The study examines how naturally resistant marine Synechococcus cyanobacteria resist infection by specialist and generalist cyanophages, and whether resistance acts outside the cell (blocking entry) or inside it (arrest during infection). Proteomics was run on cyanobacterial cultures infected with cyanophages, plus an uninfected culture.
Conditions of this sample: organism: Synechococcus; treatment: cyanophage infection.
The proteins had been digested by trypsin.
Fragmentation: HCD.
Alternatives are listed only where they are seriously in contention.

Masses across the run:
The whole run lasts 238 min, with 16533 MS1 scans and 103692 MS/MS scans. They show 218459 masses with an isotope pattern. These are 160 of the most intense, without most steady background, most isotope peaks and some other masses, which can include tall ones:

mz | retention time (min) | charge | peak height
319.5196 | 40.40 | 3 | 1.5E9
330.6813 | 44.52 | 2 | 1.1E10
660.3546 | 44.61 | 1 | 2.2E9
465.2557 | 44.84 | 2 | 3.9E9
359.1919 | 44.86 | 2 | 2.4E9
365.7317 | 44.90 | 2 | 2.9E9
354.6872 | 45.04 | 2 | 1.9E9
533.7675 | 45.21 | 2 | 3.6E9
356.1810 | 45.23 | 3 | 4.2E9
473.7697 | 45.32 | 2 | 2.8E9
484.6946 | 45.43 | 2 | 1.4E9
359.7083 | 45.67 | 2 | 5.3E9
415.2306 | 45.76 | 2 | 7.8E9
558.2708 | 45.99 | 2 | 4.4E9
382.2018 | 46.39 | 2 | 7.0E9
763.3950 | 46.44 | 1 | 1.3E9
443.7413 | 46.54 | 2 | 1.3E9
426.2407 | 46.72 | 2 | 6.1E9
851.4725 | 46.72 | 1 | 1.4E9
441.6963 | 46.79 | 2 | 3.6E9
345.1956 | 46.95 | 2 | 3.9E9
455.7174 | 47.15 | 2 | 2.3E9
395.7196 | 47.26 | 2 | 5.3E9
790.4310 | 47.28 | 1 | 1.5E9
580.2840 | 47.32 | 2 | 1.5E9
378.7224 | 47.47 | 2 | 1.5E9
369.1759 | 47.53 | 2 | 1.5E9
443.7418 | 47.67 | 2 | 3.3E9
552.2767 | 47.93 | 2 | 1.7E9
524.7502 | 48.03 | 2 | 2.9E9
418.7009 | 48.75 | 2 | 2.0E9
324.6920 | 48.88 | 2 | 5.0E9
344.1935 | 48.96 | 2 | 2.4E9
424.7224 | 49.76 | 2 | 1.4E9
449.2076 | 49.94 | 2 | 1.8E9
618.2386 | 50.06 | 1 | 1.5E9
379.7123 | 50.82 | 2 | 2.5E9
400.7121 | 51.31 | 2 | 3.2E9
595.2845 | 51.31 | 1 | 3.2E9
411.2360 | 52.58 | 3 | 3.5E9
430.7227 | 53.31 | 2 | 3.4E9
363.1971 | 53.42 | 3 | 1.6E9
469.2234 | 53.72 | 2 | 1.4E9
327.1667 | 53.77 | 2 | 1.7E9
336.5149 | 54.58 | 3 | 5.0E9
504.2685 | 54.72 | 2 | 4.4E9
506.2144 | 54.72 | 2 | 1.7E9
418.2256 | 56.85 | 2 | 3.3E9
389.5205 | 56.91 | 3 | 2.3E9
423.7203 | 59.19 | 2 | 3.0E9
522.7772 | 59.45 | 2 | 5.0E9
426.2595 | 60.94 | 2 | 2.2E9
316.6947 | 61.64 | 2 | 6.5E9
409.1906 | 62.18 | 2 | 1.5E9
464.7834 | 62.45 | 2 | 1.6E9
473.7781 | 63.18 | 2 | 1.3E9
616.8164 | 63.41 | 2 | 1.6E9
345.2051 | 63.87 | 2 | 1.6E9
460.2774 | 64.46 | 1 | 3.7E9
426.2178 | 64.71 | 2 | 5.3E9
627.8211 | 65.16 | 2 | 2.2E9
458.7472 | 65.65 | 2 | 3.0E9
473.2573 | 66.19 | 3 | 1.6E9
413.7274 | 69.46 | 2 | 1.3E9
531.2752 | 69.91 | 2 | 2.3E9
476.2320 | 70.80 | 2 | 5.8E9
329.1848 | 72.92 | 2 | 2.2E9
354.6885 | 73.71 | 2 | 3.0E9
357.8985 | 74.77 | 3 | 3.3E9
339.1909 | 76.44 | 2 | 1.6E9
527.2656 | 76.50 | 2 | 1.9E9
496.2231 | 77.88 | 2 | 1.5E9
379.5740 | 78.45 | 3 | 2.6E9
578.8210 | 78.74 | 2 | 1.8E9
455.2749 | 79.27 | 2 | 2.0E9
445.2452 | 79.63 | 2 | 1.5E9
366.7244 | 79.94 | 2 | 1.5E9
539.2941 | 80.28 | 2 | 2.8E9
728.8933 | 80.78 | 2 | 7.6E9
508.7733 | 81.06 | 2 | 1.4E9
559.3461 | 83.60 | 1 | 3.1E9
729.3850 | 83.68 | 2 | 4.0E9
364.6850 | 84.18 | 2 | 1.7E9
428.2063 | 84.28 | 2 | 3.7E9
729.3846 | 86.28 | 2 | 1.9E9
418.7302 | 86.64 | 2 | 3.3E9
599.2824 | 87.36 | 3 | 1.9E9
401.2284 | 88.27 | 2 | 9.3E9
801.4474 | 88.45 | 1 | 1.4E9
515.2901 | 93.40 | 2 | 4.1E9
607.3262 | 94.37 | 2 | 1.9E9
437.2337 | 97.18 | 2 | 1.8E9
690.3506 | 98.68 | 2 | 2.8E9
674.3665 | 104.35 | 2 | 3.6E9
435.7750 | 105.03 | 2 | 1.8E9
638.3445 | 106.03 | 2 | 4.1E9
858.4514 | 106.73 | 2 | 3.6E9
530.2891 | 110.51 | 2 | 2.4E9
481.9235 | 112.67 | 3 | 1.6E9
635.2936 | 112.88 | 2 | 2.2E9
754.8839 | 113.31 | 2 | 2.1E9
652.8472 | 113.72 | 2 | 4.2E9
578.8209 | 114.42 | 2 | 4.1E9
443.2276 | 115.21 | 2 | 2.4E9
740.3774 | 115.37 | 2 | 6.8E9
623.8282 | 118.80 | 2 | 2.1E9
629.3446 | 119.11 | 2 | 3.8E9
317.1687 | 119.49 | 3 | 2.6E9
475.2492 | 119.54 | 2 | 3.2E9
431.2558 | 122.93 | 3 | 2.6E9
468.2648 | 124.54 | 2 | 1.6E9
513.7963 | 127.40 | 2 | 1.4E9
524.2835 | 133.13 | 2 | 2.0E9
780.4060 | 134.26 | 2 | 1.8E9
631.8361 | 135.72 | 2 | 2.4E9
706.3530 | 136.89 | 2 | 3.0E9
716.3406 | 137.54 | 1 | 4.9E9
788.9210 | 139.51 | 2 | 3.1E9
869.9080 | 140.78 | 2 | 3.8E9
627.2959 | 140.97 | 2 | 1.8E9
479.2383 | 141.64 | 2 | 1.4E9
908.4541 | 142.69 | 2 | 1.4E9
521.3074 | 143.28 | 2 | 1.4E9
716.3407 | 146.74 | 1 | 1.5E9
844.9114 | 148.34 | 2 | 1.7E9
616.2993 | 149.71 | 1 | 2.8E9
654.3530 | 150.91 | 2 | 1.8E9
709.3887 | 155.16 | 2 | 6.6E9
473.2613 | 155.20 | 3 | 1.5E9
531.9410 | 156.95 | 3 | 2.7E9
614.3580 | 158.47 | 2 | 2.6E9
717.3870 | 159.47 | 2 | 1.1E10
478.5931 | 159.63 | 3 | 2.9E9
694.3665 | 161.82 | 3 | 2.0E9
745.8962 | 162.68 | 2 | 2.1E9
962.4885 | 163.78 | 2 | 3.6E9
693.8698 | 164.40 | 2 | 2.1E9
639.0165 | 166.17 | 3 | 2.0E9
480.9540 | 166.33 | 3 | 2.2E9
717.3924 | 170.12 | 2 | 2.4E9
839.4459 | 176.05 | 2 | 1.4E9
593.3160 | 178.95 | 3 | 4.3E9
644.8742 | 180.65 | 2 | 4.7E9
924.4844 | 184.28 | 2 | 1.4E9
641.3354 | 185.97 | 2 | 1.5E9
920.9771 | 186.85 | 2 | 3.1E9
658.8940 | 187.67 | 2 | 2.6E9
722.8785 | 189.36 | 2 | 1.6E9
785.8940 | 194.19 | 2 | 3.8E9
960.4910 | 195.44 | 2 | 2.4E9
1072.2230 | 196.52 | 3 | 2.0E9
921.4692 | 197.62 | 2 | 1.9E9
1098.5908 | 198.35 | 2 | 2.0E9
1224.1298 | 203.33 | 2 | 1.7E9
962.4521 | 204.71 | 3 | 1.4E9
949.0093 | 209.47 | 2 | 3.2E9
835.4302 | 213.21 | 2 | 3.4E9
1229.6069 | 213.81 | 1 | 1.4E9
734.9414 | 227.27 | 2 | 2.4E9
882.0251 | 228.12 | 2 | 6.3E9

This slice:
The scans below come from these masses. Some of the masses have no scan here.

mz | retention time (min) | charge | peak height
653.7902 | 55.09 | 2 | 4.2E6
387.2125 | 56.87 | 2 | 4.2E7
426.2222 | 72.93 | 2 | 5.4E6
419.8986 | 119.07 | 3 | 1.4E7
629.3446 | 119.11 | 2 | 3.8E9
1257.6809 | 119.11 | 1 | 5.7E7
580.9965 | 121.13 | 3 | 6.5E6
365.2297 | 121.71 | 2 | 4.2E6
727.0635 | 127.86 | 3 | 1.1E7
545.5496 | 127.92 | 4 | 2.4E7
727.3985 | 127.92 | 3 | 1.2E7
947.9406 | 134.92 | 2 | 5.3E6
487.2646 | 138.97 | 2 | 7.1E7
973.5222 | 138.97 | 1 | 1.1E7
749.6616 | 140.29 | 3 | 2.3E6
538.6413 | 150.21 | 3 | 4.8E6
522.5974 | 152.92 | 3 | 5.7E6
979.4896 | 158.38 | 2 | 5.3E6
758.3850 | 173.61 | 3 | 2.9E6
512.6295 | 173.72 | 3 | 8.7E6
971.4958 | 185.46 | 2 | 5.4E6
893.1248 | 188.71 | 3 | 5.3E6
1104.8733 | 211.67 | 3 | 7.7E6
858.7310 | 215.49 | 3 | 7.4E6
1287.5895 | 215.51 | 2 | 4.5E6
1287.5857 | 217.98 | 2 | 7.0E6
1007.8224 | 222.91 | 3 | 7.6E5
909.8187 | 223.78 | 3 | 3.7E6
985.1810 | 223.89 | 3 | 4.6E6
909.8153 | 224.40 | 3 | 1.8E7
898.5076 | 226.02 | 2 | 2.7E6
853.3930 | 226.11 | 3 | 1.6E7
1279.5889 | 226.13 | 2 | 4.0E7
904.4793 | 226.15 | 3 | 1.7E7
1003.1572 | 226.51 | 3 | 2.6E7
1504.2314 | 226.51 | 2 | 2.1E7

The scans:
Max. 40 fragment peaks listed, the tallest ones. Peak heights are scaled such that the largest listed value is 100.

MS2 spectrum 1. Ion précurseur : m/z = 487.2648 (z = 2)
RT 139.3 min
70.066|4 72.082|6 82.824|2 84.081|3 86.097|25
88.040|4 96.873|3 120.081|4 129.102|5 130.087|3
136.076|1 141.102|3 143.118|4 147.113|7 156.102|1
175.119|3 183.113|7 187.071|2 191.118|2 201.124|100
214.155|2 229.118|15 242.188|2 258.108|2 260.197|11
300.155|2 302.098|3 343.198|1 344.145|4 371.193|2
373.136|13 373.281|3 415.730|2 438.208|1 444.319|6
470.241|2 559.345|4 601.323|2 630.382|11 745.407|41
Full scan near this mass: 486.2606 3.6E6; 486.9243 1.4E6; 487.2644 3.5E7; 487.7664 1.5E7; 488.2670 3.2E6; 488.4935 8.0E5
Fragment annotation:
m/z 147.11: y1
m/z 260.20: y2
m/z 373.28: y3
m/z 444.32: y4
m/z 559.35: y5
m/z 630.38: y6
m/z 745.41: y7
m/z 229.12: b2
m/z 344.15: b3
m/z 129.10: y1-H2O
m/z 130.09: y1-NH3
m/z 242.19: y2-H2O
m/z 88.04: a1
m/z 201.12: a2
m/z 187.07: int(DA)
m/z 258.11: int(ADA)
m/z 300.16: int(LDA)
m/z 302.10: int(DAD)
m/z 371.19: int(ADAI)
m/z 373.14: int(DADA)
m/z 84.08: K-NH3 immonium
m/z 86.10: L/I immonium
Possible sequences: {"DLDADAILK": "99%"}

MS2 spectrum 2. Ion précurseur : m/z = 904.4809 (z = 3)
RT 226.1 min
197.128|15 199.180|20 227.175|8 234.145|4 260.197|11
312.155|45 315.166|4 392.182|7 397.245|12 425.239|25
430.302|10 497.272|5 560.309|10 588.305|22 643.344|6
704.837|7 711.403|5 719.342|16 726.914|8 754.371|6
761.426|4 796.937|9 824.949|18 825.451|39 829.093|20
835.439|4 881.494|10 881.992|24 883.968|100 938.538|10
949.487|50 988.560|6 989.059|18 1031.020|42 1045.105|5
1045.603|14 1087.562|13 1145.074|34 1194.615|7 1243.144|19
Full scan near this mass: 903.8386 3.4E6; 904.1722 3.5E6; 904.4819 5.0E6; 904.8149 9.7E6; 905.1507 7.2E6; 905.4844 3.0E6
Fragment annotation:
m/z 260.20: y2
m/z 430.30: y4
m/z 726.91: y13²⁺
m/z 835.44: y15²⁺
m/z 883.97: y16²⁺
m/z 949.49: y17²⁺
m/z 1031.02: y18²⁺
m/z 1087.56: y19²⁺
m/z 1145.07: y20²⁺
m/z 1194.62: y21²⁺
m/z 1243.14: y22²⁺
m/z 829.09: y22³⁺
m/z 227.18: b2
m/z 199.18: a2
m/z 197.13: int(PV)
m/z 312.16: int(PVD)
m/z 392.18: int(DLY)
m/z 425.24: int(IPVD)
m/z 588.31: int(PVDLY)
m/z 719.34: int(PVDLYM)
Possible sequences: {"LIPVDLYMPGC[Carbamidomethyl]PPRPEAIFDAVIK": "90%"}

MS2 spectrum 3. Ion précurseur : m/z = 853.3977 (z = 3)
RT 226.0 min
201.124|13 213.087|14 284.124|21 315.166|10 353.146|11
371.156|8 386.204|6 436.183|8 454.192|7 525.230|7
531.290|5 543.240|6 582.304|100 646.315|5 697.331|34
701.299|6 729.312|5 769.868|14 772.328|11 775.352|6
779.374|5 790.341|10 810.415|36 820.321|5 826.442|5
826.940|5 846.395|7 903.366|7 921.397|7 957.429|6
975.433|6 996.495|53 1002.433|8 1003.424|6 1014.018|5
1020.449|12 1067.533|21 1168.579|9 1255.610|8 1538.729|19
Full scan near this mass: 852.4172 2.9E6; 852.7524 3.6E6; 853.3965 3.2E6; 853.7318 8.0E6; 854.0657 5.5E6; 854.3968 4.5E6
Fragment annotation:
m/z 582.30: y4
m/z 697.33: y5
m/z 810.42: y6
m/z 996.50: y7
m/z 1067.53: y8
m/z 1168.58: y9
m/z 1255.61: y10
m/z 1538.73: y13
m/z 769.87: y13²⁺
m/z 201.12: b2
m/z 315.17: b3
m/z 386.20: b4
m/z 790.34: b8
m/z 1020.45: b10
m/z 701.30: b7-H2O
m/z 772.33: b8-H2O
m/z 903.37: b9-H2O
m/z 1002.43: b10-H2O
m/z 1003.42: b10-NH3
m/z 213.09: int(PD)
m/z 284.12: int(PDA)
m/z 371.16: int(PDAS)
m/z 543.24: int(PDASTA)
Possible sequences: {"SINASDMAMVPDASTAWIDPFYR": "99%"}

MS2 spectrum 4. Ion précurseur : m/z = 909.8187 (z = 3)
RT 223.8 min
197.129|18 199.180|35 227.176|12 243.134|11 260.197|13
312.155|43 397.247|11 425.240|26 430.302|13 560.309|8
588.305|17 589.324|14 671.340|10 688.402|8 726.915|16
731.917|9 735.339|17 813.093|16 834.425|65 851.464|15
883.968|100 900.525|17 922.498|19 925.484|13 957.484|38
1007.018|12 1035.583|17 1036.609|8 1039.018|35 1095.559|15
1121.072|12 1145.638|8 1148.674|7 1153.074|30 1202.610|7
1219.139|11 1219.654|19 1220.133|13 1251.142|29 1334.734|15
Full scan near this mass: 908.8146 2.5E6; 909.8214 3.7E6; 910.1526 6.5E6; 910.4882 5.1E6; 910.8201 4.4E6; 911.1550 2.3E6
Relative to scan 2, the neutral mass is about 16.01 Da heavier. Shared peaks include scan 2's b2, y2, y4, y13²⁺ and y16²⁺. Shifted by that mass, divided by the ion's charge: scan 2's y17²⁺ to 957.48, y18²⁺ to 1039.02, y19²⁺ to 1095.56, y20²⁺ to 1153.07, y21²⁺ to 1202.61.
Fragment annotation:
m/z 260.20: y2
m/z 430.30: y4
m/z 726.92: y13²⁺
m/z 883.97: y16²⁺
m/z 957.48: y17²⁺
m/z 1039.02: y18²⁺
m/z 1095.56: y19²⁺
m/z 1153.07: y20²⁺
m/z 1202.61: y21²⁺
m/z 1251.14: y22²⁺
m/z 834.43: y22³⁺
m/z 227.18: b2
m/z 925.48: y17-CH4SO²⁺
m/z 1007.02: y18-CH4SO²⁺
m/z 1121.07: y20-CH4SO²⁺
m/z 1219.14: y22-CH4SO²⁺
m/z 199.18: a2
m/z 197.13: int(PV)
m/z 312.16: int(PVD)
m/z 425.24: int(IPVD)
m/z 588.31: int(PVDLY)
m/z 735.34: int(PVDLYM[Oxidation])
Possible sequences: {"LIPVDLYM[Oxidation]PGC[Carbamidomethyl]PPRPEAIFDAVIK": "90%"}

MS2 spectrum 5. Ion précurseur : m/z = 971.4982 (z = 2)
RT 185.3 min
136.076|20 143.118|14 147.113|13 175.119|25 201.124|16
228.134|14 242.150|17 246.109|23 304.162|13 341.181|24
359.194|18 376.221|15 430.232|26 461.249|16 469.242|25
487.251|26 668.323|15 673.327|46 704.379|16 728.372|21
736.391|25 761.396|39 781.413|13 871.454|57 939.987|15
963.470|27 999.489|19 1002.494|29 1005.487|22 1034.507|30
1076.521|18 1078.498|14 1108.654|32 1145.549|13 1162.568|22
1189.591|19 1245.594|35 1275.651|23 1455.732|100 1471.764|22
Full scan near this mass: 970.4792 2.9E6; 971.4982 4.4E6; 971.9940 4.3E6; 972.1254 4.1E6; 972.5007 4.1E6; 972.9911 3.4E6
Fragment annotation:
m/z 147.11: y1
m/z 871.45: y8
m/z 1002.49: y9
m/z 1245.59: y11
m/z 1455.73: y13
m/z 728.37: y13²⁺
m/z 246.11: b3
m/z 359.19: b4
m/z 487.25: b5
m/z 341.18: b4-H2O
m/z 469.24: b5-H2O
m/z 201.12: int(SL)
m/z 242.15: int(LQ)
Possible sequences: {"TGSLQPIGWMPNVDEAVK": "90%"}

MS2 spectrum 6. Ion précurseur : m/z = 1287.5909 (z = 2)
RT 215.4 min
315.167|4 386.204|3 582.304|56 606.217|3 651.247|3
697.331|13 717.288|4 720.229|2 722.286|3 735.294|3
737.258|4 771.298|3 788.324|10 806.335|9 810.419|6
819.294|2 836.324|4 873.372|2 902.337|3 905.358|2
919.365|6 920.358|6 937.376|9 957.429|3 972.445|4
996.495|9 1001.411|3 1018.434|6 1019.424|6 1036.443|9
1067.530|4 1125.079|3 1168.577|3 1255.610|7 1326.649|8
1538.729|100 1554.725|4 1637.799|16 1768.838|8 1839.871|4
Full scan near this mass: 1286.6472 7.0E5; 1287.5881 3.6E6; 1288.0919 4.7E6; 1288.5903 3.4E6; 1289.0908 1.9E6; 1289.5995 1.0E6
Compared with scan 3, the neutral mass is about 16.00 Da heavier. Recurring here: scan 3's y4, y5, y6, y7, y8, y9, y10 and y13. Moved by the same mass: that scan's b8 to 806.34, b10 to 1036.44.
Fragment annotation:
m/z 582.30: y4
m/z 697.33: y5
m/z 810.42: y6
m/z 996.50: y7
m/z 1067.53: y8
m/z 1168.58: y9
m/z 1255.61: y10
m/z 1326.65: y11
m/z 1538.73: y13
m/z 1637.80: y14
m/z 1768.84: y15
m/z 1839.87: y16
m/z 315.17: b3
m/z 386.20: b4
m/z 735.29: b7
m/z 806.34: b8
m/z 937.38: b9
m/z 1036.44: b10
m/z 717.29: b7-H2O
m/z 788.32: b8-H2O
m/z 873.37: b9-CH4SO
m/z 919.37: b9-H2O
m/z 920.36: b9-NH3
m/z 972.45: b10-CH4SO
m/z 1018.43: b10-H2O
m/z 1019.42: b10-NH3
Possible sequences: {"SINASDM[Oxidation]AMVPDASTAWIDPFYR": "99%"}

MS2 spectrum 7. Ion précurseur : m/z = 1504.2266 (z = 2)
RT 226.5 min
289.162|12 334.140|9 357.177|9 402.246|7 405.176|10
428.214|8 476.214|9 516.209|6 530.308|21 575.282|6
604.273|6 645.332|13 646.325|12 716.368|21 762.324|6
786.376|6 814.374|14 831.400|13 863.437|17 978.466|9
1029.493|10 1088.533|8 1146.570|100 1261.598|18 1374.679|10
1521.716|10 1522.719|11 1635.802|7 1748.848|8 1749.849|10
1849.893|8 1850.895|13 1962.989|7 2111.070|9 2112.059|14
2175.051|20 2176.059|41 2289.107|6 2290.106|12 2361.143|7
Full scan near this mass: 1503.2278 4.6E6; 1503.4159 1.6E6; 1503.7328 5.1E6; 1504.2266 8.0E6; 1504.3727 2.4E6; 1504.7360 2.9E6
Fragment annotation:
m/z 289.16: y2
m/z 402.25: y3
m/z 530.31: y4
m/z 645.33: y5
m/z 716.37: y6
m/z 863.44: y7
m/z 1146.57: y9
m/z 1261.60: y10
m/z 1374.68: y11
m/z 1521.72: y12
m/z 1748.85: y14
m/z 1849.89: y15
m/z 1962.99: y16
m/z 2175.05: y18
m/z 2289.11: y19
m/z 357.18: b3
m/z 428.21: b4
m/z 575.28: b5
m/z 646.33: b6
m/z 831.40: b8
m/z 2290.11: b20
m/z 2361.14: b21
m/z 2111.07: y18-CH4SO
m/z 814.37: b8-NH3
m/z 334.14: int(DAF)
m/z 405.18: int(DAFA)
m/z 476.21: int(TNLM[Oxidation])
m/z 1522.72: y12 iso1
m/z 1749.85: y14 iso1
m/z 1850.90: y15 iso1
m/z 2112.06: y18-CH4SO iso1
m/z 2176.06: y18 iso1
Possible sequences: {"IQDAFAANPDLTNLM[Oxidation]LDPWFADQINR selected as M+2": "75%", "IQDAFAANPDLTN[Deamidated]LM[Oxidation]LDPWFADQINR selected as M+1": "15%", "IQDAFAAN[Deamidated]PDLTNLM[Oxidation]LDPWFADQINR selected as M+1": "5%"}
A deamidated peptide is hard to tell from a heavier isotope of the unmodified one.

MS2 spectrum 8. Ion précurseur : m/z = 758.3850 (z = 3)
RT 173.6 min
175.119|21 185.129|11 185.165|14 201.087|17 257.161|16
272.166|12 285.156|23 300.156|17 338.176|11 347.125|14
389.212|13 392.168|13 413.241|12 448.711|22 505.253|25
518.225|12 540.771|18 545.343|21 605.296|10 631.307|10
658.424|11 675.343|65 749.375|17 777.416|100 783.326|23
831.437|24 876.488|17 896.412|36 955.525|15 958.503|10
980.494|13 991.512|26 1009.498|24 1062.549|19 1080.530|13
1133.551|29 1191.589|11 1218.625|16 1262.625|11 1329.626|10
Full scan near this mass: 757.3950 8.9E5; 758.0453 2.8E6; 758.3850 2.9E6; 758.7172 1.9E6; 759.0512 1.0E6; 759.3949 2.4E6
Fragment annotation:
m/z 777.42: y6
m/z 389.21: y6²⁺
m/z 876.49: y7
m/z 991.51: y8
m/z 1062.55: y9
m/z 1191.59: y10
m/z 1262.63: y11
m/z 783.33: b7
m/z 392.17: b7²⁺
m/z 896.41: b8
m/z 448.71: b8²⁺
m/z 1009.50: b9
m/z 505.25: b9²⁺
m/z 1080.53: b10
m/z 540.77: b10²⁺
m/z 605.30: b11²⁺
m/z 185.13: int(LA)
m/z 201.09: int(AE)
m/z 518.23: int(PYEQ)
m/z 631.31: int(PYEQL)
Possible sequences: {"MPGHM[Oxidation]NVLLAEADVPYEQLK selected as M+2": "40%", "M[Oxidation]PGHMNVLLAEADVPYEQLK selected as M+2": "30%", "MP[Oxidation]GHMNVLLAEADVPYEQLK selected as M+2": "20%"}
Localization is not certain.

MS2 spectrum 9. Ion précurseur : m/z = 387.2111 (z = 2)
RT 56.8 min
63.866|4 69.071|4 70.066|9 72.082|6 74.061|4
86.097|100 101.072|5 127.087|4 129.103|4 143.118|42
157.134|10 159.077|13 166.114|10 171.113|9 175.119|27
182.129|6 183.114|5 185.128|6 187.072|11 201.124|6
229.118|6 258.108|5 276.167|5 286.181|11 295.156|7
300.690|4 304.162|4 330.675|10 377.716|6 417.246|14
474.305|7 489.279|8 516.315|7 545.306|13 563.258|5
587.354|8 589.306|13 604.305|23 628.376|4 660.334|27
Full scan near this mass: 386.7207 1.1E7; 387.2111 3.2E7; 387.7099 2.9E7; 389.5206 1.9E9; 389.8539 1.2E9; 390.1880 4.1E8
Fragment annotation:
m/z 175.12: y1
m/z 304.16: y2
m/z 417.25: y3
m/z 516.32: y4
m/z 587.35: y5
m/z 187.07: b2
m/z 258.11: b3
m/z 159.08: a2
m/z 143.12: int(AV-CO)
m/z 171.11: int(AV)
m/z 72.08: V immonium
m/z 86.10: L/I immonium
Possible sequences: {"DAAVIER": "99%"}

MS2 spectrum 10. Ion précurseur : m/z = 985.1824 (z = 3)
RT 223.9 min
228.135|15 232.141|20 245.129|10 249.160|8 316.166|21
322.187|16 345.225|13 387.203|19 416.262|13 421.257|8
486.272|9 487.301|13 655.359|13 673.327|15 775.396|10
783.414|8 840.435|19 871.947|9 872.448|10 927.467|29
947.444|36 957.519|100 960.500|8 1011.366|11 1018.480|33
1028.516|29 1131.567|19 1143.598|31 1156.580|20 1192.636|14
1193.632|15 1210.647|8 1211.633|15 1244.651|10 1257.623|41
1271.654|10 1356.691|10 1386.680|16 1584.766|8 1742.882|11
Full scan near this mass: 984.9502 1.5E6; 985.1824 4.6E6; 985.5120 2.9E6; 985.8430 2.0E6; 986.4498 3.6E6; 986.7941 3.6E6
Fragment annotation:
m/z 322.19: y2
m/z 421.26: y3
m/z 655.36: y5
m/z 783.41: y6
m/z 840.44: y7
m/z 927.47: y8
m/z 1028.52: y9
m/z 1156.58: y10
m/z 1257.62: y11
m/z 1356.69: y12
m/z 1742.88: y16
m/z 871.95: y16²⁺
m/z 228.14: b2
m/z 1210.65: b11
m/z 1192.64: b11-H2O
m/z 316.17: int(PFA)
m/z 387.20: int(PFAA)
m/z 486.27: int(PFAAV)
m/z 872.45: y16²⁺ iso1
m/z 1193.63: b11-H2O iso1
Possible sequences: {"VQINAQQELSVPFAAVTQTSGQSFVFR selected as M+1": "90%"}

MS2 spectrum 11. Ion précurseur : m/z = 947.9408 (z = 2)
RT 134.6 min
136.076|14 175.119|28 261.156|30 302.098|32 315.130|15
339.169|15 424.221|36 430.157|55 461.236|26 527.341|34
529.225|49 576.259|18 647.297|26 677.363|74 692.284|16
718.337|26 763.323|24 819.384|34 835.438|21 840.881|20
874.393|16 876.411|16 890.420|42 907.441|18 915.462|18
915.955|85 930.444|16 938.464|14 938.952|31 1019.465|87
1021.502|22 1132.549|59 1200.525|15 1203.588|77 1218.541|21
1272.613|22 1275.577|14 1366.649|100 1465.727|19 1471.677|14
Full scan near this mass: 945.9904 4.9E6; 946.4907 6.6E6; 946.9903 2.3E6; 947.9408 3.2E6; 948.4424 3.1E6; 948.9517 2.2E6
Fragment annotation:
m/z 461.24: y4
m/z 576.26: y5
m/z 647.30: y6
m/z 718.34: y7
m/z 819.38: y8
m/z 890.42: y9
m/z 1019.47: y10
m/z 1132.55: y11
m/z 1203.59: y12
m/z 1366.65: y13
m/z 1465.73: y14
m/z 302.10: b3
m/z 430.16: b4
m/z 529.23: b5
m/z 692.28: b6
m/z 763.32: b7
m/z 876.41: b8
m/z 315.13: int(GEQ)
m/z 136.08: Y immonium
Possible sequences: {"DGEQVYAIEATAADGEQK": "99%"}

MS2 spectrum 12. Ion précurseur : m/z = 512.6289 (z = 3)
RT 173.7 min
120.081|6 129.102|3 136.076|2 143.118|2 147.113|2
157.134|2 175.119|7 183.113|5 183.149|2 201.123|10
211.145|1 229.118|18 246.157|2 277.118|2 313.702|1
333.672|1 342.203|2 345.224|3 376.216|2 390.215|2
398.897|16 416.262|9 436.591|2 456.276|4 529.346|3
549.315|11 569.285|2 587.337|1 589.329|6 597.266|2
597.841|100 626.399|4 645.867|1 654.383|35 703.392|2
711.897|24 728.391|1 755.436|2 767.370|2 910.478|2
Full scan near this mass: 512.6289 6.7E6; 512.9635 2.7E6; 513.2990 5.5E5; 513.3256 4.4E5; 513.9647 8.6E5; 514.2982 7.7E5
Fragment annotation:
m/z 175.12: y1
m/z 246.16: y2
m/z 345.22: y3
m/z 416.26: y4
m/z 529.35: y5
m/z 626.40: y6
m/z 313.70: y6²⁺
m/z 755.44: y7
m/z 456.28: y8²⁺
m/z 549.32: y9²⁺
m/z 597.84: y10²⁺
m/z 398.90: y10³⁺
m/z 654.38: y11²⁺
m/z 436.59: y11³⁺
m/z 711.90: y12²⁺
m/z 229.12: b2
m/z 342.20: b3
m/z 910.48: b7
m/z 645.87: b11²⁺
m/z 589.33: y10-NH3²⁺
m/z 201.12: a2
m/z 183.15: int(LP-CO)
m/z 211.15: int(LP)
m/z 569.29: int(PWRE)
Possible sequences: {"LDLPWREPLAVAR": "99%"}

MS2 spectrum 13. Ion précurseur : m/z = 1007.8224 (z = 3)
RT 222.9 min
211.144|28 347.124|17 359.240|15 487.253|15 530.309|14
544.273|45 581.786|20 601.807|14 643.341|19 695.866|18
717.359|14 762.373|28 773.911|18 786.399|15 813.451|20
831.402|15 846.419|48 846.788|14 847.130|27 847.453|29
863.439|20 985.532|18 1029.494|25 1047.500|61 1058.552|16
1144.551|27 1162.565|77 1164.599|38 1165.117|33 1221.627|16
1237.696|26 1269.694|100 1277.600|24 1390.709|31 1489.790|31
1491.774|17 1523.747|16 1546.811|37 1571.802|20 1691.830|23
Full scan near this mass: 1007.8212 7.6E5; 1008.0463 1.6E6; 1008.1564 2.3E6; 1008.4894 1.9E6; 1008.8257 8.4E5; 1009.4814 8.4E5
Fragment annotation:
m/z 530.31: y4
m/z 863.44: y7
m/z 1162.57: y9
m/z 581.79: y9²⁺
m/z 1277.60: y10
m/z 1047.50: y17²⁺
m/z 717.36: b7
m/z 831.40: b8
m/z 846.42: y7-NH3
m/z 1144.55: y9-H2O
Possible sequences: {"IQDAFAANPDLTNLM[Oxidation]LDPW[Oxidation]FADQINR": "35%"}

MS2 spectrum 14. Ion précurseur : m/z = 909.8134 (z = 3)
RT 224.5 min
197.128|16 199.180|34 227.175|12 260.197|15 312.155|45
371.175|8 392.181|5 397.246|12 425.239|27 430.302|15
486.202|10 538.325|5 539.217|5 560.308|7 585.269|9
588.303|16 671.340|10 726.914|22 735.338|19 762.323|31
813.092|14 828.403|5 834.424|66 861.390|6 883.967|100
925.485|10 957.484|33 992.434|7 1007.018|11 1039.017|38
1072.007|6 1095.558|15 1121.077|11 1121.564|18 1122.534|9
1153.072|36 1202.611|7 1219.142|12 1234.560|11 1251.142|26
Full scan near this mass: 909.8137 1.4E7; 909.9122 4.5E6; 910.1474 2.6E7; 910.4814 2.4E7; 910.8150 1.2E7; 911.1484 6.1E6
Same precursor as scan 4. Recurring here: scan 4's y16²⁺, y17²⁺, y18²⁺, y19²⁺, y20²⁺, y21²⁺, y22²⁺ and y22³⁺.
Fragment annotation:
m/z 260.20: y2
m/z 430.30: y4
m/z 726.91: y13²⁺
m/z 883.97: y16²⁺
m/z 957.48: y17²⁺
m/z 1039.02: y18²⁺
m/z 1095.56: y19²⁺
m/z 1153.07: y20²⁺
m/z 1202.61: y21²⁺
m/z 1251.14: y22²⁺
m/z 834.42: y22³⁺
m/z 227.18: b2
m/z 538.33: b5
m/z 925.49: y17-CH4SO²⁺
m/z 1007.02: y18-CH4SO²⁺
m/z 1121.08: y20-CH4SO²⁺
m/z 199.18: a2
m/z 197.13: int(PV)
m/z 312.16: int(PVD)
m/z 392.18: int(DLY)
m/z 425.24: int(IPVD)
m/z 539.22: int(DLYM[Oxidation])
m/z 588.30: int(PVDLY)
m/z 735.34: int(PVDLYM[Oxidation])
Possible sequences: {"LIPVDLYM[Oxidation]PGC[Carbamidomethyl]PPRPEAIFDAVIK": "90%"}

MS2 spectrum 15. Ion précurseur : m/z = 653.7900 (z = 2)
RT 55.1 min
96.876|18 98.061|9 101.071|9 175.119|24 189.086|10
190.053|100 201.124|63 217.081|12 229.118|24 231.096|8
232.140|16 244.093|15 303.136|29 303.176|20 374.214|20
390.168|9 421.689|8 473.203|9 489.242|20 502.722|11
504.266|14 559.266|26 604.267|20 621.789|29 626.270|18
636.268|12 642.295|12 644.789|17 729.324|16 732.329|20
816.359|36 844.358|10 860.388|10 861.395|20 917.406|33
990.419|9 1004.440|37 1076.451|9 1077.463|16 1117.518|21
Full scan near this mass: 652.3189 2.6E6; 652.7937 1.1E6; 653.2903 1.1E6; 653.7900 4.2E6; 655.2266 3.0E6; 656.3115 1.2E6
Fragment annotation:
m/z 175.12: y1
m/z 642.30: y5
m/z 729.32: y6
m/z 816.36: y7
m/z 917.41: y8
m/z 1004.44: y9
m/z 502.72: y9²⁺
m/z 1117.52: y10
m/z 559.27: y10²⁺
m/z 190.05: b1
m/z 303.14: b2
m/z 390.17: b3
m/z 473.20: b4-H2O
m/z 621.79: p-CH4SO²⁺
m/z 644.79: p-H2O²⁺
m/z 189.09: int(ST)
m/z 201.12: int(LS)
m/z 217.08: int(SE)
m/z 244.09: int(EN)
Possible sequences: {"[Acetyl]-M[Oxidation]LSTSSSENHR": "99%"}

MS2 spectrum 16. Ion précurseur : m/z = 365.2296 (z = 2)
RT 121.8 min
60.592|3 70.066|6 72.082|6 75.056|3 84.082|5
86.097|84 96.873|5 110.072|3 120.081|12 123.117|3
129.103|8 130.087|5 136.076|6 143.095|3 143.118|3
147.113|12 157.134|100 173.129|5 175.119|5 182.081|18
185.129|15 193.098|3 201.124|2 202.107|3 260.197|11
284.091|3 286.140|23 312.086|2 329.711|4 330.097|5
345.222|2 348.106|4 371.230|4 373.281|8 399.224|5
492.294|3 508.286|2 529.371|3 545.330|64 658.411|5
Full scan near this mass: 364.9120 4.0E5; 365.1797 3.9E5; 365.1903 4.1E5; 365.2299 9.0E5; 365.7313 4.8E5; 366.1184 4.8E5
Fragment annotation:
m/z 147.11: y1
m/z 260.20: y2
m/z 373.28: y3
m/z 545.33: y5
m/z 658.41: y6
m/z 329.71: y6²⁺
m/z 185.13: b2
m/z 129.10: y1-H2O
m/z 130.09: y1-NH3
m/z 157.13: a2
m/z 286.14: int(IGD)
m/z 399.22: int(IGDL)
m/z 84.08: K-NH3 immonium
m/z 86.10: L/I immonium
Possible sequences: {"AIGDLLK": "95%"}

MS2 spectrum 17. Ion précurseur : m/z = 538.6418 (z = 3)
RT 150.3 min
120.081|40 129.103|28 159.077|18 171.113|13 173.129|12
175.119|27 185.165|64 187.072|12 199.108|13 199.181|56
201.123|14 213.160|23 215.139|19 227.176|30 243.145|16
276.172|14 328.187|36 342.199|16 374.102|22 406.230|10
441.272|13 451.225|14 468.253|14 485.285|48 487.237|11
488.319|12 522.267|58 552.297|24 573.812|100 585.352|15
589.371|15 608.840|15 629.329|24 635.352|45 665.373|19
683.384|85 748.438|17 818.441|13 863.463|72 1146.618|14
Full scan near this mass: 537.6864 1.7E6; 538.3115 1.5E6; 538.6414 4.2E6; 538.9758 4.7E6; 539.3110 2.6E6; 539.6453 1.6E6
Fragment annotation:
m/z 175.12: y1
m/z 485.29: y5
m/z 243.15: y5²⁺
m/z 683.38: y7
m/z 342.20: y7²⁺
m/z 818.44: b7
m/z 468.25: y5-NH3
m/z 665.37: y7-H2O
m/z 120.08: F immonium
Possible sequences: {"VKDLFQSLPTPAAAR": "70%"}

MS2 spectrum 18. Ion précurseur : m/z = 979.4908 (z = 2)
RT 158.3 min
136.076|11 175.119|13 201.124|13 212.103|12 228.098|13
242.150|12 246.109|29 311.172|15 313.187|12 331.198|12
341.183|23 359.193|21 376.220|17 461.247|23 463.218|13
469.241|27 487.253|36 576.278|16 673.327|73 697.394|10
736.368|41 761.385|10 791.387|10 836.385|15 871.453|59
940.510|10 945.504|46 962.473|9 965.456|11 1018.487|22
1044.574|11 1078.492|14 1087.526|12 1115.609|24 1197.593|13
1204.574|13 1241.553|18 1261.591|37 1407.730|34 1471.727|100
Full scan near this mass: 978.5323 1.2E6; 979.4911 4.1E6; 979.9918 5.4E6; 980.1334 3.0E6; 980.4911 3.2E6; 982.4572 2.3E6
Compared with scan 5, the neutral mass is about 15.99 Da heavier. Shared peaks include that scan's b3, b4, b5 and y8. Moved by the same mass, divided by the ion's charge: scan 5's y9 to 1018.49, y11 to 1261.59, y13 to 1471.73, y13²⁺ to 736.37.
Fragment annotation:
m/z 871.45: y8
m/z 1018.49: y9
m/z 1204.57: y10
m/z 1261.59: y11
m/z 1471.73: y13
m/z 736.37: y13²⁺
m/z 246.11: b3
m/z 359.19: b4
m/z 487.25: b5
m/z 697.39: b7
m/z 1087.53: b10
m/z 1197.59: y11-CH4SO
m/z 1407.73: y13-CH4SO
m/z 791.39: y14-H2O²⁺
m/z 228.10: b3-H2O
m/z 341.18: b4-H2O
m/z 469.24: b5-H2O
m/z 331.20: a4
m/z 201.12: int(SL)
m/z 212.10: int(PN)
m/z 242.15: int(LQ)
m/z 311.17: int(PNV)
Possible sequences: {"TGSLQPIGWM[Oxidation]PNVDEAVK": "90%"}

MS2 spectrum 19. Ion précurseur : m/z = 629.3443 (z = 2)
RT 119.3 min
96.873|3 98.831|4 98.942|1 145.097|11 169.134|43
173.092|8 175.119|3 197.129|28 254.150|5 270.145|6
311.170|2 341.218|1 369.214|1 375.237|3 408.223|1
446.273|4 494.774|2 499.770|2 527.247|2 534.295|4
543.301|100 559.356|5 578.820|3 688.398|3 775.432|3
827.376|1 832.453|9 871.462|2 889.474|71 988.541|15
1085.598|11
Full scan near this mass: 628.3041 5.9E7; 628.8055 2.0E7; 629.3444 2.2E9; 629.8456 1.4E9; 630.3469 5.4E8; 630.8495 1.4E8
Fragment annotation:
m/z 175.12: y1
m/z 375.24: y3
m/z 446.27: y4
m/z 559.36: y5
m/z 688.40: y6
m/z 775.43: y7
m/z 832.45: y8
m/z 889.47: y9
m/z 988.54: y10
m/z 494.77: y10²⁺
m/z 1085.60: y11
m/z 543.30: y11²⁺
m/z 578.82: y12²⁺
m/z 173.09: b2
m/z 270.15: b3
m/z 369.21: b4
m/z 871.46: y9-H2O
m/z 534.30: y11-H2O²⁺
m/z 408.22: b5-H2O
m/z 145.10: a2
m/z 341.22: a4
m/z 169.13: int(PV-CO)
m/z 197.13: int(PV)
m/z 254.15: int(PVG)
m/z 311.17: int(PVGG)
m/z 527.25: int(PVGGSE)
Possible sequences: {"TAPVGGSELASLR": "99%"}

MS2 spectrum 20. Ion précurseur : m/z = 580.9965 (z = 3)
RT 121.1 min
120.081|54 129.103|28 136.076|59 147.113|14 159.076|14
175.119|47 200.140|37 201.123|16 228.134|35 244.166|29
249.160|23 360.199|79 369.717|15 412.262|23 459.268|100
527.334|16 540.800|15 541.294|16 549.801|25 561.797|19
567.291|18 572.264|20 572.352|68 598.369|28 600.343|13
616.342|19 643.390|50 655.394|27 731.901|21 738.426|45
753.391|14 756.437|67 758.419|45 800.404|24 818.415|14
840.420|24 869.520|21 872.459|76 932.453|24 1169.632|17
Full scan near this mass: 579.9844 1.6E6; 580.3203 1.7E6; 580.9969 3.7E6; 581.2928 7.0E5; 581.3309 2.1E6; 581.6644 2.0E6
Fragment annotation:
m/z 175.12: y1
m/z 360.20: y3
m/z 459.27: y4
m/z 572.35: y5
m/z 643.39: y6
m/z 758.42: y7
m/z 872.46: y8
m/z 527.33: b5
m/z 598.37: b6
m/z 655.39: b7
m/z 756.44: b8
m/z 869.52: b9
m/z 549.80: b11²⁺
m/z 1169.63: b12
m/z 120.08: b2-NH3²⁺
m/z 738.43: b8-H2O
m/z 369.72: b8-H2O²⁺
m/z 540.80: b11-H2O²⁺
m/z 159.08: int(GT)
m/z 200.14: int(LN-CO)
m/z 228.13: int(LN)
Possible sequences: {"RVIGTAGTLNDALVGQR": "99%"}

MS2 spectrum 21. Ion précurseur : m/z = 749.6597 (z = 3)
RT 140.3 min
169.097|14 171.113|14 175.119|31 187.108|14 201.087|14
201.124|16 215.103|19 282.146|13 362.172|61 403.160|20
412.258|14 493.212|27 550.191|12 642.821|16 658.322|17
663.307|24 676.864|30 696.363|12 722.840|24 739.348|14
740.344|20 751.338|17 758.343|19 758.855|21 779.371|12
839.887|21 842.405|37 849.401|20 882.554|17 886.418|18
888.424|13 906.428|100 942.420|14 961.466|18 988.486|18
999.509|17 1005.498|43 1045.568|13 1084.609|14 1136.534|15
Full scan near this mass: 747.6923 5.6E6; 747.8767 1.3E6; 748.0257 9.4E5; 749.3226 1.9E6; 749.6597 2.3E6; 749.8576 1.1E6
Fragment annotation:
m/z 175.12: y1
m/z 739.35: y6
m/z 886.42: y7
m/z 999.51: y8
m/z 642.82: y11²⁺
m/z 722.84: y12²⁺
m/z 839.89: y14²⁺
m/z 201.09: b2
m/z 403.16: b4-H2O
Possible sequences: {"EAYGM[Oxidation]YAC[Carbamidomethyl]N[Deamidated]GILFNHESPR selected as M+1": "80%"}

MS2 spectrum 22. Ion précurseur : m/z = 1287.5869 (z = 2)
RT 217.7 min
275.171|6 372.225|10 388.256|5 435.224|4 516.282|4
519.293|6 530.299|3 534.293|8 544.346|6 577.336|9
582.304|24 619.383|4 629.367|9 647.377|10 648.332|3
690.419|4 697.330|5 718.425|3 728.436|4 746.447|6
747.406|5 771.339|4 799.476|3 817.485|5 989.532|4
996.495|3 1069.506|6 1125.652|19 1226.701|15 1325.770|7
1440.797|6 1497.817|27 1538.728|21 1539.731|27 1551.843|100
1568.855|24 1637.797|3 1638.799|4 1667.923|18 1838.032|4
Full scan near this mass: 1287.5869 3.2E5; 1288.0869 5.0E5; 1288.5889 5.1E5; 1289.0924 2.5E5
Fragment annotation:
m/z 582.30: y4
m/z 697.33: y5
m/z 996.50: y7
m/z 1538.73: y13
m/z 1637.80: y14
m/z 1069.51: b11-CH4SO
m/z 1539.73: y13 iso1
m/z 1638.80: y14 iso1
Possible sequences: {"SINASDMAM[Oxidation]VPDASTAWIDPFYR": "40%", "SINASDM[Oxidation]AMVPDASTAWIDPFYR": "15%"}
Localization is not certain.

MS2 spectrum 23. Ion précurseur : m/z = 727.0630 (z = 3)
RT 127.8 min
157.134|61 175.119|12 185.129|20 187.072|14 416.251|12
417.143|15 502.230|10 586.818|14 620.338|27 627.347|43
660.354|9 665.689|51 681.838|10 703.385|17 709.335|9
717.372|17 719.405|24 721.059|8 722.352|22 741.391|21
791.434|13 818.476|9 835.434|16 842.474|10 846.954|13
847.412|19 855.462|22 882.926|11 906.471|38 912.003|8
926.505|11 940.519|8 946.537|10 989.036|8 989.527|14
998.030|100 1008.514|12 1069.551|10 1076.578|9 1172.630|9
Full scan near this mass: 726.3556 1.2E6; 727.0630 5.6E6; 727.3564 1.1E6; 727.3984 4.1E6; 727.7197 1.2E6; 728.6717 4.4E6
Fragment annotation:
m/z 416.25: y4
m/z 627.35: y6
m/z 741.39: y7
m/z 926.51: y9
m/z 791.43: y15²⁺
m/z 855.46: y16²⁺
m/z 912.00: y17²⁺
m/z 940.52: y18²⁺
m/z 998.03: y19²⁺
m/z 665.69: y19³⁺
m/z 703.39: y20³⁺
m/z 185.13: b2
m/z 1069.55: b10
m/z 846.95: y16-NH3²⁺
m/z 157.13: a2
m/z 721.06: p-H2O³⁺
Possible sequences: {"ALN[Deamidated]GIQLDKDLAGKNPNPTAK": "99%"}

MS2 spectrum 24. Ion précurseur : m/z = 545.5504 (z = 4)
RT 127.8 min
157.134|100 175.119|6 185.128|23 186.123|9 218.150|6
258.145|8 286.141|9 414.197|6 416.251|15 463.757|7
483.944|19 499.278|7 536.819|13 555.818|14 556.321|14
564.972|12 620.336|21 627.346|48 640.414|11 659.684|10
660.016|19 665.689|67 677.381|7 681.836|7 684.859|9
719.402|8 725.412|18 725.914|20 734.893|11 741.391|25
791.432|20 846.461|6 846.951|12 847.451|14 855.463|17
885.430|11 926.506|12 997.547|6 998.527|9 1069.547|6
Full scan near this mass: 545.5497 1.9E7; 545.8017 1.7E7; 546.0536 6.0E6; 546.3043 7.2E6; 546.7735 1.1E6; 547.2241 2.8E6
Same neutral mass as scan 23, at another charge and at about the same time. Recurring here: that scan's b10, y4, y6, y7, y9, y15²⁺, y16²⁺ and y19³⁺.
Fragment annotation:
m/z 218.15: y2
m/z 416.25: y4
m/z 627.35: y6
m/z 741.39: y7
m/z 926.51: y9
m/z 463.76: y9²⁺
m/z 997.55: y10
m/z 499.28: y10²⁺
m/z 555.82: y11²⁺
m/z 677.38: y13²⁺
m/z 734.89: y14²⁺
m/z 791.43: y15²⁺
m/z 855.46: y16²⁺
m/z 665.69: y19³⁺
m/z 185.13: b2
m/z 1069.55: b10
m/z 846.46: y16-H2O²⁺
m/z 846.95: y16-NH3²⁺
m/z 157.13: a2
m/z 186.12: int(GK)
m/z 286.14: int(LN[Deamidated]G)
m/z 414.20: int(N[Deamidated]GIQ)
m/z 556.32: y11²⁺ iso1
m/z 847.45: y16-NH3²⁺ iso1
Possible sequences: {"ALN[Deamidated]GIQLDKDLAGKNPNPTAK": "95%"}

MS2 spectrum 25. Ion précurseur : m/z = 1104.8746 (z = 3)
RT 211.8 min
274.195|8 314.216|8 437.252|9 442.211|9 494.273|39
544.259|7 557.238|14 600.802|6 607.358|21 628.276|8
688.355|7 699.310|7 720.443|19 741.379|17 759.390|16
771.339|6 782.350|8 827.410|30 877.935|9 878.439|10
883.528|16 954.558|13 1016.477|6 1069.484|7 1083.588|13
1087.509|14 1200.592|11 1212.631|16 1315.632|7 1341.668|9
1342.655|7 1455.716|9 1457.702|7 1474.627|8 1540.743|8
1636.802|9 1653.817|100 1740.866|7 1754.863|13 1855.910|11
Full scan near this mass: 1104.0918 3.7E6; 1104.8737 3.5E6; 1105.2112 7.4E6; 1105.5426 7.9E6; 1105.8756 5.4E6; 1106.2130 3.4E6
Fragment annotation:
m/z 437.25: y3
m/z 494.27: y4
m/z 607.36: y5
m/z 720.44: y6
m/z 1083.59: y9
m/z 1212.63: y10
m/z 1341.67: y11
m/z 1455.72: y12
m/z 1653.82: y14
m/z 827.41: y14²⁺
m/z 1754.86: y15
m/z 877.94: y15²⁺
m/z 1855.91: y16
m/z 688.36: b7
m/z 759.39: b8
m/z 1016.48: b10
m/z 1087.51: b11
m/z 1200.59: b12
m/z 1315.63: b13
m/z 1457.70: b15
m/z 1636.80: y14-NH3
m/z 741.38: b8-H2O
m/z 1540.74: b16-H2O
m/z 442.21: int(PC[Carbamidomethyl]AI)
m/z 557.24: int(PC[Carbamidomethyl]AID)
m/z 628.28: int(PC[Carbamidomethyl]AIDA)
m/z 878.44: y15²⁺ iso1
Possible sequences: {"TLVGTTDAPC[Carbamidomethyl]AIDAATTPTNEEEAYLLGYVR": "99%"}

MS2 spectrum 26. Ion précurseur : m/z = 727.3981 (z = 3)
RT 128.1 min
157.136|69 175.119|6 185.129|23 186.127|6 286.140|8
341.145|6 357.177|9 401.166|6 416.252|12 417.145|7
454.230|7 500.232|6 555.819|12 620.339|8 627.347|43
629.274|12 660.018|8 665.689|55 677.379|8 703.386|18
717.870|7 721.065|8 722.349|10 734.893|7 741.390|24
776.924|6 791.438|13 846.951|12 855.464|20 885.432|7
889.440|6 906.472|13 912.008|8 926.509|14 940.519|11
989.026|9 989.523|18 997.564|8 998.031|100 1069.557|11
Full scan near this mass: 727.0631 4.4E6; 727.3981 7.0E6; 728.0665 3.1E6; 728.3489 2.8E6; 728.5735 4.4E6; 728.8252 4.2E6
Fragment annotation:
m/z 416.25: y4
m/z 627.35: y6
m/z 741.39: y7
m/z 926.51: y9
m/z 555.82: y11²⁺
m/z 677.38: y13²⁺
m/z 734.89: y14²⁺
m/z 791.44: y15²⁺
m/z 855.46: y16²⁺
m/z 912.01: y17²⁺
m/z 940.52: y18²⁺
m/z 998.03: y19²⁺
m/z 665.69: y19³⁺
m/z 703.39: y20³⁺
m/z 185.13: b2
m/z 357.18: b4
m/z 1069.56: b10
m/z 776.92: b15²⁺
m/z 846.95: y16-NH3²⁺
m/z 989.03: y19-H2O²⁺
m/z 989.52: y19-NH3²⁺
m/z 157.14: a2
m/z 721.07: p-H2O³⁺
m/z 286.14: int(LN[Deamidated]G)
Possible sequences: {"ALN[Deamidated]GIQLDKDLAGKNPNPTAK selected as M+1": "90%"}

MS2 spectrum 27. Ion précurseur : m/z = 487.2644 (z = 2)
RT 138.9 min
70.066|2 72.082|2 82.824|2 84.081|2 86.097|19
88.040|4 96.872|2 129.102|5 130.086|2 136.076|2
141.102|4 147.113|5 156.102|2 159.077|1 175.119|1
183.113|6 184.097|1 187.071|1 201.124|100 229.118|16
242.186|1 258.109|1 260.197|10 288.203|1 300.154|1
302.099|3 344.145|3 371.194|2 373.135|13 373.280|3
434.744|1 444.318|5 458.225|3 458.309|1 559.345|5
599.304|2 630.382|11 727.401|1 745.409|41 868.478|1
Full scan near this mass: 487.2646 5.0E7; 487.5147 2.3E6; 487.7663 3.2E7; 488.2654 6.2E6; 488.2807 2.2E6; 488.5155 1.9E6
Same precursor as scan 1 and at about the same time. Shared peaks include scan 1's b3, y1, y2, y3, y4, y5, y6 and y7.
Fragment annotation:
m/z 147.11: y1
m/z 260.20: y2
m/z 373.28: y3
m/z 444.32: y4
m/z 559.35: y5
m/z 630.38: y6
m/z 745.41: y7
m/z 229.12: b2
m/z 344.15: b3
m/z 129.10: y1-H2O
m/z 130.09: y1-NH3
m/z 242.19: y2-H2O
m/z 727.40: y7-H2O
m/z 88.04: a1
m/z 201.12: a2
m/z 159.08: int(DA-CO)
m/z 187.07: int(DA)
m/z 258.11: int(ADA)
m/z 300.15: int(LDA)
m/z 302.10: int(DAD)
m/z 371.19: int(ADAI)
m/z 373.14: int(DADA)
m/z 84.08: K-NH3 immonium
m/z 86.10: L/I immonium
Possible sequences: {"DLDADAILK": "99%"}

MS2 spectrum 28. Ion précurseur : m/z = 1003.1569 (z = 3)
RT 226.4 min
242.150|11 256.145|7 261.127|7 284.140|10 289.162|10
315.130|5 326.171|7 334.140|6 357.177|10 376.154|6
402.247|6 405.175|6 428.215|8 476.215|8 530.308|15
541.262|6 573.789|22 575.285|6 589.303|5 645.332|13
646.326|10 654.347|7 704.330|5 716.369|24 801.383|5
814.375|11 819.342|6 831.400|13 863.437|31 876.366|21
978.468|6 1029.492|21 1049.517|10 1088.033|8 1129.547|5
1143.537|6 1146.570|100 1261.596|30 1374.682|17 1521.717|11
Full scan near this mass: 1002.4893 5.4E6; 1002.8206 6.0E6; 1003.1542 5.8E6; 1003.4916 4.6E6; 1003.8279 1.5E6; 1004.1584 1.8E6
Fragment annotation:
m/z 289.16: y2
m/z 402.25: y3
m/z 530.31: y4
m/z 645.33: y5
m/z 716.37: y6
m/z 863.44: y7
m/z 1049.52: y8
m/z 1146.57: y9
m/z 573.79: y9²⁺
m/z 1261.60: y10
m/z 1374.68: y11
m/z 1521.72: y12
m/z 1088.03: y18²⁺
m/z 242.15: b2
m/z 357.18: b3
m/z 428.22: b4
m/z 575.29: b5
m/z 646.33: b6
m/z 831.40: b8
m/z 1129.55: y9-NH3
m/z 814.38: b8-NH3
m/z 256.15: int(PW-CO)
m/z 261.13: int(LM[Oxidation])
m/z 284.14: int(PW)
m/z 315.13: int(QDA)
m/z 326.17: int(PDL)
m/z 334.14: int(DAF)
m/z 376.15: int(M[Oxidation]LD)
m/z 405.18: int(DAFA)
m/z 476.22: int(TNLM[Oxidation])
m/z 541.26: int(PDLTN)
m/z 654.35: int(PDLTNL)
Possible sequences: {"IQDAFAANPDLTNLM[Oxidation]LDPWFADQINR selected as M+2": "98%"}

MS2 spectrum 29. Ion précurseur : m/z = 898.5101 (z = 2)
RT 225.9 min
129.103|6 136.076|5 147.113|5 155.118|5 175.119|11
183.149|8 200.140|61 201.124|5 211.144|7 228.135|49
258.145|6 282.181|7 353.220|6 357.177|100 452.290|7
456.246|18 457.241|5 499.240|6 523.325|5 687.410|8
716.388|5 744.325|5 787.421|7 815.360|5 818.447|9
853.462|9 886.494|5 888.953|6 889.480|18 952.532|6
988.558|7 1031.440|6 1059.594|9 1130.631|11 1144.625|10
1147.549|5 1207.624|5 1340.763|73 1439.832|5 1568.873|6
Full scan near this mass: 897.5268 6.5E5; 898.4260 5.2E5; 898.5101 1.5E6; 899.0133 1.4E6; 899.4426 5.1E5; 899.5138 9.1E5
Fragment annotation:
m/z 147.11: y1
m/z 687.41: y7
m/z 818.45: y8
m/z 889.48: y9
m/z 988.56: y10
m/z 1059.59: y11
m/z 1130.63: y12
m/z 1340.76: y14
m/z 1439.83: y15
m/z 1568.87: y16
m/z 228.14: b2
m/z 357.18: b3
m/z 456.25: b4
m/z 129.10: y1-H2O
m/z 258.15: y2-H2O
m/z 200.14: a2
m/z 183.15: int(PI-CO)
m/z 211.14: int(PI)
m/z 282.18: int(PIA)
m/z 353.22: int(PIAA)
m/z 452.29: int(PIAAV)
m/z 523.33: int(PIAAVA)
Possible sequences: {"[Carbamidomethyl]-GIEVPIAAVAMGAAVIEK": "40%"}

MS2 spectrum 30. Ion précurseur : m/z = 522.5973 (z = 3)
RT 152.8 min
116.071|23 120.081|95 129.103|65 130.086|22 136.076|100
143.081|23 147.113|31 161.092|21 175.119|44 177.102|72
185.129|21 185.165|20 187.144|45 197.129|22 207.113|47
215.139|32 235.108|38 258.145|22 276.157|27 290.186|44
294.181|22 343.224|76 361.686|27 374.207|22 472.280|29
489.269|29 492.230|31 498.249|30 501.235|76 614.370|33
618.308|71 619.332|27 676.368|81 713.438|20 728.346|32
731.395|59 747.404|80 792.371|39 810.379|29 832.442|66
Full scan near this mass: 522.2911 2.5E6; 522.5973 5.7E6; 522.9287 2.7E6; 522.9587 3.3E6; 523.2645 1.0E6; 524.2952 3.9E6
Fragment annotation:
m/z 147.11: y1
m/z 276.16: y2
m/z 489.27: y4
m/z 618.31: y5
m/z 731.40: y6
m/z 832.44: y7
m/z 129.10: y1-H2O
m/z 130.09: y1-NH3
m/z 258.15: y2-H2O
m/z 161.09: a2
Possible sequences: {"STETMALTLENVEK": "90%"}

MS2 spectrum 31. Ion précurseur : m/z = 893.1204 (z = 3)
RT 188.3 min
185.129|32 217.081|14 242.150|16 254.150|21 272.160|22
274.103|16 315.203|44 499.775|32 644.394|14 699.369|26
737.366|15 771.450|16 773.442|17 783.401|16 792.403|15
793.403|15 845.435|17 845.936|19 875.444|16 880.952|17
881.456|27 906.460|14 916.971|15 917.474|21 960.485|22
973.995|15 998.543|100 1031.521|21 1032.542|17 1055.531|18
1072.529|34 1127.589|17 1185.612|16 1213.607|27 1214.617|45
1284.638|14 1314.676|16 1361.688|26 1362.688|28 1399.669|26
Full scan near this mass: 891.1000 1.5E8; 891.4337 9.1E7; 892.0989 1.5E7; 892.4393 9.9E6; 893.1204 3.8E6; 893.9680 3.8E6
Fragment annotation:
m/z 644.39: y5
m/z 998.54: y8
m/z 499.78: y8²⁺
m/z 1127.59: y9
m/z 1214.62: y10
m/z 1361.69: y11
m/z 699.37: b7
m/z 1072.53: b11
m/z 1185.61: b12
m/z 793.40: y13-H2O²⁺
m/z 185.13: int(AL)
m/z 217.08: int(SE)
m/z 242.15: int(QL)
m/z 1362.69: y11 iso1
Possible sequences: {"KGGDLEVSTGQLQ[Deamidated]FSEPQEWALVR selected as M+2": "65%", "KGGDLEVSTGQLQFSEPQEWALVR selected as M+3": "25%"}
A deamidated peptide is hard to tell from a heavier isotope of the unmodified one.

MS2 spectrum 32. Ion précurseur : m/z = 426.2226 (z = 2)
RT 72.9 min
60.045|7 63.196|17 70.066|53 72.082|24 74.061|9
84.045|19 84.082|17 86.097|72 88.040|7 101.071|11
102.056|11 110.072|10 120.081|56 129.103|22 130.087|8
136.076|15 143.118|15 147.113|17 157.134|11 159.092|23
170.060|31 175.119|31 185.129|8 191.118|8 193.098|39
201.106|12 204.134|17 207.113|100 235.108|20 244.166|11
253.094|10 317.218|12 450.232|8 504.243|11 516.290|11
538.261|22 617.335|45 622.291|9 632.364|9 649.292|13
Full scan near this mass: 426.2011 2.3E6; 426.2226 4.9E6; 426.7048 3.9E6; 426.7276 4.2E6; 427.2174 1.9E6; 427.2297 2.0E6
Fragment annotation:
m/z 175.12: y1
m/z 516.29: y4
m/z 617.34: y5
m/z 235.11: b2
m/z 60.05: a1
m/z 207.11: a2
m/z 74.06: T immonium
m/z 86.10: L/I immonium
m/z 120.08: F immonium
Possible sequences: {"SFTNLNR": "90%"}

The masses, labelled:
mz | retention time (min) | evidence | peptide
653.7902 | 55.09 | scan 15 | [Acetyl]-M[Oxidation]LSTSSSENHR
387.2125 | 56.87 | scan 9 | DAAVIER
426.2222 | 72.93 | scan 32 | SFTNLNR
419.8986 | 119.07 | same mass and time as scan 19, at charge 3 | TAPVGGSELASLR
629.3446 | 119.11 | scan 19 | TAPVGGSELASLR
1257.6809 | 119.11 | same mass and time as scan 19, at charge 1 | TAPVGGSELASLR
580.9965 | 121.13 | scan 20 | RVIGTAGTLNDALVGQR
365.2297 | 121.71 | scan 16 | AIGDLLK
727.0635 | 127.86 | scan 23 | ALN[Deamidated]GIQLDKDLAGKNPNPTAK
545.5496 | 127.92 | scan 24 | ALN[Deamidated]GIQLDKDLAGKNPNPTAK
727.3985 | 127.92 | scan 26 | ALN[Deamidated]GIQLDKDLAGKNPNPTAK selected as M+1
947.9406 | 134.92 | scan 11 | DGEQVYAIEATAADGEQK
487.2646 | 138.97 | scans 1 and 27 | DLDADAILK
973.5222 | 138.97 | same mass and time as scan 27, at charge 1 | DLDADAILK
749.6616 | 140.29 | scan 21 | EAYGM[Oxidation]YAC[Carbamidomethyl]N[Deamidated]GILFNHESPR selected as M+1 (uncertain)
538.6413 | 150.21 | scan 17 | VKDLFQSLPTPAAAR (uncertain)
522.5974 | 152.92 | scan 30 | STETMALTLENVEK
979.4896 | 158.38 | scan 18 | TGSLQPIGWM[Oxidation]PNVDEAVK
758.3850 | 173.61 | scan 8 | MPGHM[Oxidation]NVLLAEADVPYEQLK selected as M+2 (site uncertain)
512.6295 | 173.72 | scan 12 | LDLPWREPLAVAR
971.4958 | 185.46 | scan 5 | TGSLQPIGWMPNVDEAVK
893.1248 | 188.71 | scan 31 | KGGDLEVSTGQLQ[Deamidated]FSEPQEWALVR selected as M+2 (uncertain)
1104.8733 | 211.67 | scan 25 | TLVGTTDAPC[Carbamidomethyl]AIDAATTPTNEEEAYLLGYVR
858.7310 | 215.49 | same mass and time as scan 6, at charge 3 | SINASDM[Oxidation]AMVPDASTAWIDPFYR
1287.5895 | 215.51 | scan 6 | SINASDM[Oxidation]AMVPDASTAWIDPFYR
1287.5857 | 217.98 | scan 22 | SINASDMAM[Oxidation]VPDASTAWIDPFYR (only a guess)
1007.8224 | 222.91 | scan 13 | IQDAFAANPDLTNLM[Oxidation]LDPW[Oxidation]FADQINR (only a guess)
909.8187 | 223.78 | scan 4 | LIPVDLYM[Oxidation]PGC[Carbamidomethyl]PPRPEAIFDAVIK
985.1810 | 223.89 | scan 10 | VQINAQQELSVPFAAVTQTSGQSFVFR selected as M+1
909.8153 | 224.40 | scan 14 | LIPVDLYM[Oxidation]PGC[Carbamidomethyl]PPRPEAIFDAVIK
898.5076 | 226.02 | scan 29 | [Carbamidomethyl]-GIEVPIAAVAMGAAVIEK (only a guess)
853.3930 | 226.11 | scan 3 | SINASDMAMVPDASTAWIDPFYR
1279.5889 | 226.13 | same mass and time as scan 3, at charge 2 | SINASDMAMVPDASTAWIDPFYR
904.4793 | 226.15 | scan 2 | LIPVDLYMPGC[Carbamidomethyl]PPRPEAIFDAVIK
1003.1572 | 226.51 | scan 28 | IQDAFAANPDLTNLM[Oxidation]LDPWFADQINR selected as M+2
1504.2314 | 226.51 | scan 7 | IQDAFAANPDLTNLM[Oxidation]LDPWFADQINR selected as M+2 (uncertain)